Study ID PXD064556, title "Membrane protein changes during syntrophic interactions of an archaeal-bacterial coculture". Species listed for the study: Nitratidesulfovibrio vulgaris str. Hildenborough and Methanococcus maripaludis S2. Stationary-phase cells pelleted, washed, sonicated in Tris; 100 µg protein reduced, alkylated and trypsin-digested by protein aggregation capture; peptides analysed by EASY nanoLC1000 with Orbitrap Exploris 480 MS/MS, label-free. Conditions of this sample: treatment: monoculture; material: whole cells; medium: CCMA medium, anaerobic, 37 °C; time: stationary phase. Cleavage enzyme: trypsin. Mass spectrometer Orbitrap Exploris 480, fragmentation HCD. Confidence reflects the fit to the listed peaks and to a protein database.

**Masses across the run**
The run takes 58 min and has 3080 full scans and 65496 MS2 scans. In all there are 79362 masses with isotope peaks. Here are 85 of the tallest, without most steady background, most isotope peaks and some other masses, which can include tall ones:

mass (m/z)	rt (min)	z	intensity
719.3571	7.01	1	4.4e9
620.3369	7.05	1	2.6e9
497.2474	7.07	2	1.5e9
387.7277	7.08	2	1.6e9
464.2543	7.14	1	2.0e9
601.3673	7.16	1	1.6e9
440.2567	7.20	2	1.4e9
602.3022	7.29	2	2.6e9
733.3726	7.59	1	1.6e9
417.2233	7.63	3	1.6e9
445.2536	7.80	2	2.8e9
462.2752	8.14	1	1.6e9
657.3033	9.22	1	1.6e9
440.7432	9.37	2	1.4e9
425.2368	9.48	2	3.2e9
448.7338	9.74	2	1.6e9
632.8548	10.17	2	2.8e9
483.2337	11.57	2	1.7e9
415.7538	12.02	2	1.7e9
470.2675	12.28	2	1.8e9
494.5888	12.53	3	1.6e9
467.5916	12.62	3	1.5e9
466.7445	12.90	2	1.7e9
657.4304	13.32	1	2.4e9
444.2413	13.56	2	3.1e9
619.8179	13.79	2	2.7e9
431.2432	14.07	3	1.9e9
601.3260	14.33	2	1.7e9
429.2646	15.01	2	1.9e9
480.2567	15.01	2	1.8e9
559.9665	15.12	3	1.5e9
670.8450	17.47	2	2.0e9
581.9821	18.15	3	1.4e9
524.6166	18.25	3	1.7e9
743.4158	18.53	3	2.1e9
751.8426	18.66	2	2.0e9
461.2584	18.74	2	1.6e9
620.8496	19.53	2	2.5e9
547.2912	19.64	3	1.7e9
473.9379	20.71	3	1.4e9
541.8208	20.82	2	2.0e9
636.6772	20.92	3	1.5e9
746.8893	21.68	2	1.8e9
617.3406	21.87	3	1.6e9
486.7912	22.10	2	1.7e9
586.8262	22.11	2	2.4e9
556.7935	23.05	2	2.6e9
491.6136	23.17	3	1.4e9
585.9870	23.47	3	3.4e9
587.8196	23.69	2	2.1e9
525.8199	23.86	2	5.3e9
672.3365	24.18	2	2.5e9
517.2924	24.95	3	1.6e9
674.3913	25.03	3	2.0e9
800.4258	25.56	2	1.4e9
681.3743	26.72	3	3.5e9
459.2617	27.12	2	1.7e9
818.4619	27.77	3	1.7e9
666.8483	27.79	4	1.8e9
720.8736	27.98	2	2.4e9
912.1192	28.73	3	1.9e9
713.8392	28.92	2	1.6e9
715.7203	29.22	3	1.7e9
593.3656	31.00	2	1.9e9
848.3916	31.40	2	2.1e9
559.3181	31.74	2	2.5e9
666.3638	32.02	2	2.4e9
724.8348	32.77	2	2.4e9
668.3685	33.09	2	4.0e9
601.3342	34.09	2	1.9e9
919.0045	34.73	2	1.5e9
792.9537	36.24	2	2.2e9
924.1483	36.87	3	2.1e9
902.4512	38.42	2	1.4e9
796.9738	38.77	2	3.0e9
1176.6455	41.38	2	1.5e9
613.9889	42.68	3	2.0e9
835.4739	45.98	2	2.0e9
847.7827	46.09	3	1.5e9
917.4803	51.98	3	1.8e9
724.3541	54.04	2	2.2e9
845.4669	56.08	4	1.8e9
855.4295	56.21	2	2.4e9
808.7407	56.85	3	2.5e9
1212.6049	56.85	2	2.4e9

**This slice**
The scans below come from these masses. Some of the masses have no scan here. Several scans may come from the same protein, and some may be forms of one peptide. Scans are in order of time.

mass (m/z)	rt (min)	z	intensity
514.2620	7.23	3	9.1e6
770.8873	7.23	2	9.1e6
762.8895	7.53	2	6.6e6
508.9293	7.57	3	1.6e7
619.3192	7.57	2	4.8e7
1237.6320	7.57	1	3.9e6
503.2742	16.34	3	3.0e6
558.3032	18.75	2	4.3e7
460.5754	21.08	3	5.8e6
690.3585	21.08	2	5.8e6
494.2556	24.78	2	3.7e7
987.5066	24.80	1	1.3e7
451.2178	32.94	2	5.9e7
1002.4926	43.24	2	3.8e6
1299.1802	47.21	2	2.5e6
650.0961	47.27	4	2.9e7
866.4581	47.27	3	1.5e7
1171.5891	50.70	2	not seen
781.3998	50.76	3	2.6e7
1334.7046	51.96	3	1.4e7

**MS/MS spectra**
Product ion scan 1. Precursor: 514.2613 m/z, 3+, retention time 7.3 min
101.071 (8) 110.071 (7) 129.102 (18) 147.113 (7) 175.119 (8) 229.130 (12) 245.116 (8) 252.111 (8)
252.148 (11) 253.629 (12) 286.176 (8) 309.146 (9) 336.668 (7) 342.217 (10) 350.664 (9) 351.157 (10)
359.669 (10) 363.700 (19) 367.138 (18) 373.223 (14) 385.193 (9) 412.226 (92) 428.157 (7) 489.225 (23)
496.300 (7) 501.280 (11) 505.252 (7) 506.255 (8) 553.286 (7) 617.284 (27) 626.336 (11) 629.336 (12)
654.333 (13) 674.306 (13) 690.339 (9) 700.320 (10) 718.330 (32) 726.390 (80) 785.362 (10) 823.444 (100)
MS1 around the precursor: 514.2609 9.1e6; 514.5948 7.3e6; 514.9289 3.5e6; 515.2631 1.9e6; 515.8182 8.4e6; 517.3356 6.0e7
Fragment ions: 101.071 is imm Q; 175.119 is y1; 245.116 is b4^2; 309.146 is b5^2; 350.664 is b6-18^2; 351.157 is b6-17^2; 359.669 is b6^2; 363.700 is y6^2; 373.223 is y3; 412.226 is y7^2; 489.225 is b4; 501.280 is y4; 553.286 is b5-64; 617.284 is b5; 629.336 is y5; 654.333 is b6-64; 690.339 is a6; 700.320 is b6-18; 718.330 is b6; 726.390 is y6; 823.444 is y7
First choice: M(ox)RGQQTPPQQPTR [0.99]

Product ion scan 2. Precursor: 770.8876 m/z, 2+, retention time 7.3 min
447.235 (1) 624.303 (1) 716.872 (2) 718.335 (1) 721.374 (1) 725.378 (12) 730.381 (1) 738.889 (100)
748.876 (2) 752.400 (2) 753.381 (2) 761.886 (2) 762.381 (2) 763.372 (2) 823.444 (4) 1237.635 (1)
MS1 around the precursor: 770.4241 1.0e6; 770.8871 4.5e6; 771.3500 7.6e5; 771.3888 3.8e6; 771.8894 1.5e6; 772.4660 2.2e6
Fragment ions: 624.303 is b11-18^2; 718.335 is b6; 738.889 is p-64^2; 761.886 is p-18^2; 762.381 is p-17^2; 823.444 is y7; 1237.635 is y11
First choice: M(ox)RGQQTPPQQPTR [0.60]; else other [0.40]

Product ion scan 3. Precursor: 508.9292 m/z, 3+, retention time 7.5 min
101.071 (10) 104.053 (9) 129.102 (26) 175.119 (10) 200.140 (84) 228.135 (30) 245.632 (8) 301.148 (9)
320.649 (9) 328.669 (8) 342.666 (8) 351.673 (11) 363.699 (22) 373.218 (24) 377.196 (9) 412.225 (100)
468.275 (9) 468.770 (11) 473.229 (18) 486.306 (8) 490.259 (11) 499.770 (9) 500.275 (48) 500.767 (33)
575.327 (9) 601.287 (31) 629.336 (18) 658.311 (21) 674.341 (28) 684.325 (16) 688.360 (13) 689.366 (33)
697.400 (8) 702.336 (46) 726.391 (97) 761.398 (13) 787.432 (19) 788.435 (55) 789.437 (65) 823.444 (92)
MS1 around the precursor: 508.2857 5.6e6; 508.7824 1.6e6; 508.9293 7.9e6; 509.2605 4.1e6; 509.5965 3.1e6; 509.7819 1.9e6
Relative to scan 1, this peptide measures about 16.00 Da lighter. The peaks in common include that scan's y1, y3, y5, y6, y6^2, y7 and y7^2. Shifted by that mass, divided by the ion's charge: scan 1's b4 to 473.229, b5 to 601.287, b5^2 to 301.148, b6 to 702.336, b6^2 to 351.673.
Fragment ions: 101.071 is imm Q; 104.053 is imm M; 175.119 is y1; 301.148 is b5^2; 342.666 is b6-18^2; 351.673 is b6^2; 363.699 is y6^2; 373.218 is y3; 412.225 is y7^2; 473.229 is b4; 601.287 is b5; 629.336 is y5; 674.341 is a6; 684.325 is b6-18; 688.360 is y12-18^2; 702.336 is b6; 726.391 is y6; 823.444 is y7
First choice: MRGQQTPPQQPTR [0.99]

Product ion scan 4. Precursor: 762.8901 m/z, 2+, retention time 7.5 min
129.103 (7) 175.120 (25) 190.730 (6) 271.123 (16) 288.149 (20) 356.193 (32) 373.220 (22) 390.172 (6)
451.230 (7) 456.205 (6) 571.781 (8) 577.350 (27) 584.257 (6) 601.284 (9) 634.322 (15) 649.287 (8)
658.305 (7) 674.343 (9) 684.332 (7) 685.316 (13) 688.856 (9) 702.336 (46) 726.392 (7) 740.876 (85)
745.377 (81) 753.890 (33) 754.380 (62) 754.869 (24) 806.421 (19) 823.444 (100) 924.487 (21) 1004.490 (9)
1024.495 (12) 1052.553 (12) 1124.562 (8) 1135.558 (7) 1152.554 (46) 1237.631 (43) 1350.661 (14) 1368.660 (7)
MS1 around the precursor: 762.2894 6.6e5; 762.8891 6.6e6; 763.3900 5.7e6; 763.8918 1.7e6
Same neutral mass as scan 3, in a different charge state and at about the same time. Recurring here: scan 3's b5, b6, y1, y3, y6 and y7.
Fragment ions: 175.120 is y1; 271.123 is b2-17; 288.149 is b2; 356.193 is y3-17; 373.220 is y3; 451.230 is int. PPQQ; 456.205 is b4-17; 584.257 is b5-17; 601.284 is b5; 674.343 is a6; 684.332 is b6-18; 685.316 is b6-17; 688.856 is y12-17^2; 702.336 is b6; 726.392 is y6; 753.890 is p-18^2; 754.380 is p-17^2; 806.421 is y7-17; 823.444 is y7; 924.487 is y8; 1024.495 is b9; 1052.553 is y9; 1124.562 is a10; 1152.554 is b10; 1237.631 is y11; 1350.661 is b12
First choice: MRGQQTPPQQPTR [0.99]

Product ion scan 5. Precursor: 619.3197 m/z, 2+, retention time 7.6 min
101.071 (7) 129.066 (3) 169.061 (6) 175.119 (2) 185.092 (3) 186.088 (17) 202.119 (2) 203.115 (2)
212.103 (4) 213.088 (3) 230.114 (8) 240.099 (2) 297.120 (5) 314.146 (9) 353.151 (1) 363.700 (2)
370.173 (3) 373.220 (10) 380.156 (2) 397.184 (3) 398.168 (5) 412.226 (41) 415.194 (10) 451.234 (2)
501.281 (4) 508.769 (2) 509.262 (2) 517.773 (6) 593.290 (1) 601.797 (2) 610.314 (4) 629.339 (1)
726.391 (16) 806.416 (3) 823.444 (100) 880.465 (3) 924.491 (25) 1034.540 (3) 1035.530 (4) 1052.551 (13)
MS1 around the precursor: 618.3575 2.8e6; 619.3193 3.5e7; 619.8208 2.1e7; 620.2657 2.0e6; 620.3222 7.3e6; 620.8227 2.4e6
Relative to scan 4, this peptide measures about 287.14 Da lighter. Shared peaks include scan 4's y1, y3, y6, y7, y8 and y9. Shifted by that mass: scan 4's b5 to 314.146 (b3 here), b6 to 415.194 (b4 here).
Fragment ions: 101.071 is imm Q; 169.061 is b2-17; 175.119 is y1; 186.088 is b2; 202.119 is int. QT-28; 212.103 is int. QT-18; 230.114 is int. QT; 297.120 is b3-17; 314.146 is b3; 363.700 is y6^2; 373.220 is y3; 397.184 is b4-18; 398.168 is b4-17; 412.226 is y7^2; 415.194 is b4; 451.234 is int. PPQQ; 501.281 is y4; 517.773 is y9-18^2; 610.314 is p-18^2; 629.339 is y5; 726.391 is y6; 806.416 is y7-17; 823.444 is y7; 924.491 is y8; 1034.540 is y9-18; 1035.530 is y9-17; 1052.551 is y9
First choice: GQQTPPQQPTR [0.99]

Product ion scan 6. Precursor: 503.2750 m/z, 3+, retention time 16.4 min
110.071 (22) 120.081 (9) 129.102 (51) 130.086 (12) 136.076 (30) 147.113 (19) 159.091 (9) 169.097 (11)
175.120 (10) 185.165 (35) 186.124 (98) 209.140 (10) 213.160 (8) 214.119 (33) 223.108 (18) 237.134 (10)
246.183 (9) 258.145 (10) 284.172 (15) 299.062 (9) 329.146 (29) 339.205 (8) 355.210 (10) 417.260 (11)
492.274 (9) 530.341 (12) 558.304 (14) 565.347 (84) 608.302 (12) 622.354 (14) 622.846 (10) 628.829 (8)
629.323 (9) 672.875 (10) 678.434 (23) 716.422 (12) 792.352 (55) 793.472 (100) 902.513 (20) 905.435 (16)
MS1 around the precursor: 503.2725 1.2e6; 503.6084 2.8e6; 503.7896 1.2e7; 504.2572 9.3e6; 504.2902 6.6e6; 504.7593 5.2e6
Fragment ions: 129.102 is y1-18; 130.086 is y1-17; 136.076 is imm Y; 147.113 is y1; 159.091 is imm W; 417.260 is y3; 530.341 is y4; 558.304 is y9^2; 622.354 is y10^2; 672.875 is y11^2; 716.422 is y5
First choice: YTKGQVDWLNRK [0.99]
Looks chimeric with: NVDIPIAHK/2 at m/z 503.79, with 214.119 is b2; 284.172 is y2; 329.146 is b3; 355.210 is y3; 565.347 is y5; 678.434 is y6

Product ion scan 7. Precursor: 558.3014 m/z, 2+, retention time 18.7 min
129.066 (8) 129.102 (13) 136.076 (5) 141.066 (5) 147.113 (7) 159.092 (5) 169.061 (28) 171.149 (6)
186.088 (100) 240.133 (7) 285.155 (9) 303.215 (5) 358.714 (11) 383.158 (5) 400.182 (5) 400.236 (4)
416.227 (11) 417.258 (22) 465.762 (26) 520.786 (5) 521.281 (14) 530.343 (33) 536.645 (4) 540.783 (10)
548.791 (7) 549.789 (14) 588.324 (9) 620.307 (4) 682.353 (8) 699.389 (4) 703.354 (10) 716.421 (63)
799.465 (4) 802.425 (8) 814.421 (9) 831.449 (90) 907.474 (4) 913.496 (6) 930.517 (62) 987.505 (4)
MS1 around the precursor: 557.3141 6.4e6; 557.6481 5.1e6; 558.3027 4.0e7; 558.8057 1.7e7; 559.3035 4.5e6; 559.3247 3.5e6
Compared with scan 6, the neutral mass is about 392.21 Da lighter. The peaks in common include that scan's y1, y3, y4 and y5.
Fragment ions: 129.102 is y1-18; 147.113 is y1; 159.092 is imm W; 169.061 is b2-17; 186.088 is b2; 285.155 is b3; 303.215 is y2; 358.714 is y5^2; 383.158 is b4-17; 400.182 is b4; 416.227 is y6^2; 417.258 is y3; 465.762 is y7^2; 520.786 is y8-18^2; 521.281 is y8-17^2; 530.343 is y4; 549.789 is p-17^2; 699.389 is y5-17; 716.421 is y5; 814.421 is y6-17; 831.449 is y6; 913.496 is y7-17; 930.517 is y7
First choice: GQVDWLNRK [0.99]

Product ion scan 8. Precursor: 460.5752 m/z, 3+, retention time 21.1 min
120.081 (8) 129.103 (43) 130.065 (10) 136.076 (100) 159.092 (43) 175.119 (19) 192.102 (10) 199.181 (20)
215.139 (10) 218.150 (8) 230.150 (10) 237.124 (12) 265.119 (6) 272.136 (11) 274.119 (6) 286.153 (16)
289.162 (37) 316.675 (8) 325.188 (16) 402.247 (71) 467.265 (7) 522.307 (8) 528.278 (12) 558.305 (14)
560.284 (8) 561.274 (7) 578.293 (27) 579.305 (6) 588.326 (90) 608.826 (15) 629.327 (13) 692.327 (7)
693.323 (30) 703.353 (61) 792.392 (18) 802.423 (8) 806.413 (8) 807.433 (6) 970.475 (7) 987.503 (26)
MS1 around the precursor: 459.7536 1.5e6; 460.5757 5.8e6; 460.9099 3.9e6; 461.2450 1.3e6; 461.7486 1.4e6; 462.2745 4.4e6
Relative to scan 6, the neutral mass is about 128.10 Da lighter. Moved by the same mass, divided by the ion's charge: scan 6's y3 to 289.162 (y2 here), y4 to 402.247 (y3 here), y5 to 588.326 (y4 here), y10^2 to 558.305 (y9^2 here), y11^2 to 608.826 (y10^2 here).
Fragment ions: 136.076 is imm Y; 159.092 is imm W; 175.119 is y1; 230.150 is int. TK; 237.124 is a2; 265.119 is b2; 272.136 is y2-17; 286.153 is y4-17^2; 289.162 is y2; 402.247 is y3; 558.305 is y9^2; 560.284 is b5-18; 578.293 is b5; 588.326 is y4; 608.826 is y10^2; 703.353 is y5; 792.392 is b7; 802.423 is y6; 970.475 is y8-17; 987.503 is y8
First choice: YTKGQVDWLNR [0.99]

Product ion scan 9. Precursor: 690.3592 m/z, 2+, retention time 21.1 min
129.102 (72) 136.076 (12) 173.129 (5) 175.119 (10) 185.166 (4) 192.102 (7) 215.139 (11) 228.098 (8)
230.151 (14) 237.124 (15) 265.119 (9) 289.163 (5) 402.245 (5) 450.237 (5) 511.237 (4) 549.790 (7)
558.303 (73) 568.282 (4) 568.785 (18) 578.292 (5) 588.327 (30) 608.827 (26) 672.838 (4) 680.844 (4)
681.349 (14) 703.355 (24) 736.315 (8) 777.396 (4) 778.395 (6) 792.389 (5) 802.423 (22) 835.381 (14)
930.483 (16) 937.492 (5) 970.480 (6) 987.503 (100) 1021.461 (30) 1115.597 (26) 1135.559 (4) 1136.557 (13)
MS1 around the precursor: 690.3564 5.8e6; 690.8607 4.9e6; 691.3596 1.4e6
Same neutral mass as scan 8, in a different charge state and at about the same time. Shared peaks include that scan's y2, y3, y4, y5, y6, y8, y9^2 and y10^2.
Fragment ions: 136.076 is imm Y; 175.119 is y1; 230.151 is int. TK; 237.124 is a2; 265.119 is b2; 289.163 is y2; 402.245 is y3; 450.237 is b4; 549.790 is y9-17^2; 558.303 is y9^2; 578.292 is b5; 588.327 is y4; 608.827 is y10^2; 681.349 is p-18^2; 703.355 is y5; 792.389 is b7; 802.423 is y6; 930.483 is y7; 970.480 is y8-17; 987.503 is y8; 1115.597 is y9
First choice: YTKGQVDWLNR [0.99]

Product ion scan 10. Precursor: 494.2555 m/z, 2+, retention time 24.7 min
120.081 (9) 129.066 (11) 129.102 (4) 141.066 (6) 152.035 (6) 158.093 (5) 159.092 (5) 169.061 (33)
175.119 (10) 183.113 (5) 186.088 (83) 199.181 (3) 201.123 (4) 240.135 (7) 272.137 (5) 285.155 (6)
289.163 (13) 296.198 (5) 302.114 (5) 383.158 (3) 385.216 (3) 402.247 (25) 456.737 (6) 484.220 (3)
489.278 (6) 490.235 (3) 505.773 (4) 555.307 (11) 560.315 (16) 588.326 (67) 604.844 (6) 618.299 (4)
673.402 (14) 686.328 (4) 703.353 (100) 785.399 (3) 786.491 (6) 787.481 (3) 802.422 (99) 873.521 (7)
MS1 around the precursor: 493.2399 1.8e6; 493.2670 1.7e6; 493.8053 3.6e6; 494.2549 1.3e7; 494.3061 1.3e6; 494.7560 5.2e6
Relative to scan 7, this peptide measures about 128.09 Da lighter. Shared peaks include that scan's b2 and b3. Shifted by that mass: that scan's y2 to 175.119 (y1 here), y3 to 289.163 (y2 here), y4 to 402.247 (y3 here), y5 to 588.326 (y4 here), y6 to 703.353 (y5 here).
Fragment ions: 158.093 is a2; 159.092 is imm W; 169.061 is b2-17; 175.119 is y1; 186.088 is b2; 272.137 is y2-17; 285.155 is b3; 289.163 is y2; 302.114 is int. DW; 383.158 is b4-17; 385.216 is y3-17; 402.247 is y3; 456.737 is y7-18^2; 588.326 is y4; 686.328 is y5-17; 703.353 is y5; 785.399 is y6-17; 802.422 is y6
First choice: GQVDWLNR [0.99]
Looks chimeric with: ISIIASGGIR/2 at m/z 493.80, with 201.123 is b2; 489.278 is y5; 560.315 is y6; 673.402 is y7; 873.521 is y9

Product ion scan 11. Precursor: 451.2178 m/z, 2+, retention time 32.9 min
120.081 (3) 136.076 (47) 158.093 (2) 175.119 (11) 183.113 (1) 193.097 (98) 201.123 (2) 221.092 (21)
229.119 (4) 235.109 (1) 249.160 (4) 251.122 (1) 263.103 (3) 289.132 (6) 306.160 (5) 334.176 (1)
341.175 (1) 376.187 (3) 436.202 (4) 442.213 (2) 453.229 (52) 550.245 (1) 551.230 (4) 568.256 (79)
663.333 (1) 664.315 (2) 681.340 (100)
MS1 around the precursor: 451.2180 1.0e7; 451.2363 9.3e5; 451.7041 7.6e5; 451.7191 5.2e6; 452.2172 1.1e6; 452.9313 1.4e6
Fragment ions: 120.081 is imm F; 136.076 is imm Y; 158.093 is y1-17; 175.119 is y1; 193.097 is a2; 201.123 is int. LD-28; 221.092 is b2; 229.119 is int. LD; 235.109 is int. DF-28; 263.103 is int. DF; 289.132 is y2-17; 306.160 is y2; 334.176 is b3; 341.175 is y5^2; 376.187 is int. LDF; 436.202 is y3-17; 442.213 is p-18^2; 453.229 is y3; 550.245 is y4-18; 551.230 is y4-17; 568.256 is y4; 663.333 is y5-18; 664.315 is y5-17; 681.340 is y5
First choice: GYLDFMR [0.99]

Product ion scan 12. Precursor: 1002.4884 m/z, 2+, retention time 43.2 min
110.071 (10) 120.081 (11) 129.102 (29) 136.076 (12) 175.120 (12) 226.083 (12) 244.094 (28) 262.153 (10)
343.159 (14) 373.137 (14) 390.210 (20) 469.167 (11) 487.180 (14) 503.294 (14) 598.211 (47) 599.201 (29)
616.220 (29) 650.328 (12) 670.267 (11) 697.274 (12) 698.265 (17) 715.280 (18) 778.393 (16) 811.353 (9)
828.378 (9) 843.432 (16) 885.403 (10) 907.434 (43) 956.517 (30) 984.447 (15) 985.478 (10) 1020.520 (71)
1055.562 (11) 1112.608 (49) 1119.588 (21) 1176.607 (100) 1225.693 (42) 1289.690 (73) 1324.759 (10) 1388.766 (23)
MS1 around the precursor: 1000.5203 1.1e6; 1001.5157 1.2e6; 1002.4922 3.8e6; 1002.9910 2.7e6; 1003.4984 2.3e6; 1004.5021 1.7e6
Fragment ions: 175.120 is y1; 226.083 is b2-18; 244.094 is b2; 262.153 is y2; 373.137 is b3; 390.210 is y4; 469.167 is b4-18; 487.180 is b4; 503.294 is y5; 598.211 is b5-18; 599.201 is b5-17; 616.220 is b5; 650.328 is y6; 697.274 is b6-18; 698.265 is b6-17; 715.280 is b6; 778.393 is y7; 811.353 is b7-17; 828.378 is b7; 843.432 is y8-64; 885.403 is b8; 907.434 is y8; 956.517 is y9-64; 1020.520 is y9; 1112.608 is y11-64; 1119.588 is y10; 1176.607 is y11; 1225.693 is y12-64; 1289.690 is y12; 1324.759 is y13-64; 1388.766 is y13
First choice: ENENEVLGVIEQM(ox)LGASR [0.99]

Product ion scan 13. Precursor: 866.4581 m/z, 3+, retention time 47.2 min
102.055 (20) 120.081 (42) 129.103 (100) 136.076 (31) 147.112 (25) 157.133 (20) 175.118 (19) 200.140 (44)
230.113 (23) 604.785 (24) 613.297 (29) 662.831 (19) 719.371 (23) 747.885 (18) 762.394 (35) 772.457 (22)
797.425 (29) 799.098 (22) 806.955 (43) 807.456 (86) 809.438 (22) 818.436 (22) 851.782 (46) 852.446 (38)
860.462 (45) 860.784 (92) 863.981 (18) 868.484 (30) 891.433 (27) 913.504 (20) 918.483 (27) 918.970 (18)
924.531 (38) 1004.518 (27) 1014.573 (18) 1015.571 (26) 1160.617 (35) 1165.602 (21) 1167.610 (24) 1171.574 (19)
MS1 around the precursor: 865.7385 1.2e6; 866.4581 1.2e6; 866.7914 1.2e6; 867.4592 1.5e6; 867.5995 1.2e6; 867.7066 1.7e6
Fragment ions: 102.055 is imm E; 120.081 is b2-17^2; 175.118 is y1; 604.785 is b10-17^2; 613.297 is b10^2; 662.831 is b11^2; 719.371 is b12^2; 747.885 is b13^2; 762.394 is y7; 797.425 is b14^2; 860.462 is p-18^3; 860.784 is p-17^3; 891.433 is y8; 918.483 is b16^2; 1004.518 is y9; 1160.617 is y11; 1171.574 is y21^2
First choice: VRTPRENENEVLGVIEQMLGASR [0.90]

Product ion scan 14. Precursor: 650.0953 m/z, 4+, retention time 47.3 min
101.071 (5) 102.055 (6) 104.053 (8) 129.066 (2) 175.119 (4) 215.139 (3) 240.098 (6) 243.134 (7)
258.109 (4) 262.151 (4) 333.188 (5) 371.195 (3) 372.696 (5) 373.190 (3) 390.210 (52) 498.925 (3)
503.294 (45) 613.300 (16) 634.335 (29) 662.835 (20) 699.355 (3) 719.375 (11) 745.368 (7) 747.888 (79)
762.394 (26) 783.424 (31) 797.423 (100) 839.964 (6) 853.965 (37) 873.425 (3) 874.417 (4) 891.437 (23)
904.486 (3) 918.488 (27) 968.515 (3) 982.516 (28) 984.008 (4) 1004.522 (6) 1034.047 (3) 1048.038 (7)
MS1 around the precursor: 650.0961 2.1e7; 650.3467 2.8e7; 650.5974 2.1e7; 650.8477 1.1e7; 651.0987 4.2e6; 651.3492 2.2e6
Same neutral mass as scan 13, at another charge and at about the same time. Shared peaks include scan 13's b12^2, b13^2, b14^2, b16^2, y1, y7, y8 and y9.
Fragment ions: 101.071 is imm Q; 102.055 is imm E; 104.053 is imm M; 129.066 is int. GA; 175.119 is y1; 215.139 is int. IE-28; 240.098 is int. EQ-18; 243.134 is int. IE; 258.109 is int. EQ; 262.151 is y2; 333.188 is y3; 371.195 is int. IEQ; 372.696 is y7-18^2; 373.190 is int. QML; 390.210 is y4; 498.925 is b13^3; 503.294 is y5; 613.300 is b10^2; 634.335 is y6; 662.835 is b11^2; 719.375 is b12^2; 745.368 is y7-17; 747.888 is b13^2; 762.394 is y7; 797.423 is b14^2; 853.965 is b15^2; 873.425 is y8-18; 874.417 is y8-17; 891.437 is y8; 918.488 is b16^2; 982.516 is b8; 1004.522 is y9; 1048.038 is b18^2
First choice: VRTPRENENEVLGVIEQMLGASR [0.99]

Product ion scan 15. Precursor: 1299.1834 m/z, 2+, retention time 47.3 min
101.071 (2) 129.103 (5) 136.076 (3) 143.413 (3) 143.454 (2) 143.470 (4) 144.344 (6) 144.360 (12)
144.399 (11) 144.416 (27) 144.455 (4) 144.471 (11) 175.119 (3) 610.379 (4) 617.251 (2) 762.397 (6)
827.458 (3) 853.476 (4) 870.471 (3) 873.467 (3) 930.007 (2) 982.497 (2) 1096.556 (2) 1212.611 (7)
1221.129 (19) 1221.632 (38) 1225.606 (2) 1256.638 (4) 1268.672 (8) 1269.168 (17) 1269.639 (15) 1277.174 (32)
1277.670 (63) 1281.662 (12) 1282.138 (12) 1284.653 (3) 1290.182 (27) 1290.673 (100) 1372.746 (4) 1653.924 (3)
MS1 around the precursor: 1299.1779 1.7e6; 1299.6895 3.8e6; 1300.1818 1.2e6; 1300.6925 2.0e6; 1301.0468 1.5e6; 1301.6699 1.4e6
The same neutral mass as scan 14, at another charge and at about the same time. Shared peaks include scan 14's b8, y1 and y7.
Fragment ions: 101.071 is imm Q; 175.119 is y1; 610.379 is b5; 762.397 is y7; 853.476 is b7; 982.497 is b8; 1096.556 is b9; 1225.606 is b10; 1290.182 is p-18^2; 1290.673 is p-17^2; 1372.746 is y13
First choice: VRTPRENENEVLGVIEQMLGASR [0.90]

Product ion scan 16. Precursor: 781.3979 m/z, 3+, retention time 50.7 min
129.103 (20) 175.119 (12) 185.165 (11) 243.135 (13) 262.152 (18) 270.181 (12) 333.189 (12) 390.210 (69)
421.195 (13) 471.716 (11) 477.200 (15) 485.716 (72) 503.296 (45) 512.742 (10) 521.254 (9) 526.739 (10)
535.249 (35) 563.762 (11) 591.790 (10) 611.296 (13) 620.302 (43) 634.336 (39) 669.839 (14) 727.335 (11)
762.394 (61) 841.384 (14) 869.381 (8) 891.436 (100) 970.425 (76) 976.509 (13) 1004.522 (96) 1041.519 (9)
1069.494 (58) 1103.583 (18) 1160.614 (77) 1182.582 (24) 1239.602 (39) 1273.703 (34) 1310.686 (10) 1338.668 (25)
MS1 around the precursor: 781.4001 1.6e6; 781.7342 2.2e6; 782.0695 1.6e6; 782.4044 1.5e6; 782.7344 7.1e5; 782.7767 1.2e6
Compared with scan 14, the neutral mass is about 255.18 Da lighter. Recurring here: scan 14's y2, y3, y4, y5, y6, y7, y8 and y9. Shifted by that mass, divided by the ion's charge: scan 14's b8 to 727.335 (b6 here), b10^2 to 485.716 (b8^2 here), b11^2 to 535.249 (b9^2 here), b12^2 to 591.790 (b10^2 here), b13^2 to 620.302 (b11^2 here).
Fragment ions: 175.119 is y1; 243.135 is int. IE; 262.152 is y2; 270.181 is int. VLG; 333.189 is y3; 390.210 is y4; 421.195 is b7^2; 477.200 is b8-17^2; 485.716 is b8^2; 503.296 is y5; 526.739 is b9-17^2; 535.249 is b9^2; 591.790 is b10^2; 611.296 is b11-18^2; 620.302 is b11^2; 634.336 is y6; 669.839 is b12^2; 727.335 is b6; 762.394 is y7; 841.384 is b7; 891.436 is y8; 970.425 is b8; 1004.522 is y9; 1069.494 is b9; 1103.583 is y10; 1160.614 is y11; 1182.582 is b10; 1239.602 is b11; 1273.703 is y12; 1338.668 is b12
First choice: TPRENENEVLGVIEQMLGASR [0.99]

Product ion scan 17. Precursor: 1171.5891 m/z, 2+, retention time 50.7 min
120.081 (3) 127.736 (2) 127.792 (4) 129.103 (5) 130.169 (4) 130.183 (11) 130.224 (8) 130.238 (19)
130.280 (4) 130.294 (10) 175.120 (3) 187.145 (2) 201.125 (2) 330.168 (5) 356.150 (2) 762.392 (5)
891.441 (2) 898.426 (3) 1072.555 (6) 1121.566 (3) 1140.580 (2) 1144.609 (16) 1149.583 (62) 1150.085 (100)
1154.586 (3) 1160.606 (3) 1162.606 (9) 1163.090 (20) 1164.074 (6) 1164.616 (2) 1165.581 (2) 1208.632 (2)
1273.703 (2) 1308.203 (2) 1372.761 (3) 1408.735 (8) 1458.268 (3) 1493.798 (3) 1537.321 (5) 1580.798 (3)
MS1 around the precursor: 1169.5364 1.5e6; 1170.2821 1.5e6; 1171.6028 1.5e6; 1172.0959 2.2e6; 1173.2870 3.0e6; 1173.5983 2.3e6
Same neutral mass as scan 16, at another charge and at about the same time. Recurring here: that scan's y1, y7, y8, y11 and y12.
Fragment ions: 175.120 is y1; 762.392 is y7; 891.441 is y8; 1072.555 is y19^2; 1160.606 is y11; 1162.606 is p-18^2; 1163.090 is p-17^2; 1273.703 is y12; 1372.761 is y13; 1580.798 is b14
First choice: TPRENENEVLGVIEQMLGASR [0.90]

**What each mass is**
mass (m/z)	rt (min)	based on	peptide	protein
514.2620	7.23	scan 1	M(ox)RGQQTPPQQPTR	eif1a
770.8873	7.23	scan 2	M(ox)RGQQTPPQQPTR (uncertain)	eif1a, if the peptide is right
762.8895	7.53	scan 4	MRGQQTPPQQPTR	eif1a
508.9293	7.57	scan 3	MRGQQTPPQQPTR	eif1a
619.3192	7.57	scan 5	GQQTPPQQPTR	eif1a
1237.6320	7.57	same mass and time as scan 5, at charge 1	GQQTPPQQPTR	eif1a
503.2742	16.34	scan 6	YTKGQVDWLNRK	eif1a
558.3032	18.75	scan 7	GQVDWLNRK	eif1a
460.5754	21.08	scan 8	YTKGQVDWLNR	eif1a
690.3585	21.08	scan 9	YTKGQVDWLNR	eif1a
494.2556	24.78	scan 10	GQVDWLNR	eif1a
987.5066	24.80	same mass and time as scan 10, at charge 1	GQVDWLNR	eif1a
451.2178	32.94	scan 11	GYLDFMR	eif1a
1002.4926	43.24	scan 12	ENENEVLGVIEQM(ox)LGASR	eif1a
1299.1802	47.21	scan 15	VRTPRENENEVLGVIEQMLGASR	eif1a
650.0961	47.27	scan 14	VRTPRENENEVLGVIEQMLGASR	eif1a
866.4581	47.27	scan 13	VRTPRENENEVLGVIEQMLGASR	eif1a
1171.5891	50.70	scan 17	TPRENENEVLGVIEQMLGASR	eif1a
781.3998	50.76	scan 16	TPRENENEVLGVIEQMLGASR	eif1a
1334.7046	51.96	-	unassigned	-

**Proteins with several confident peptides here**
- Scans 1, 3, 4, 5, 6, 7, 8, 9, 10, 11, 12, 13, 14, 15, 16 and 17: 10 peptides of Translation initiation factor 1A (eif1a, Q6LZM1). These scans cover residues 1-36 and 86-104 of its 104 residues. Scan 2 may belong here too.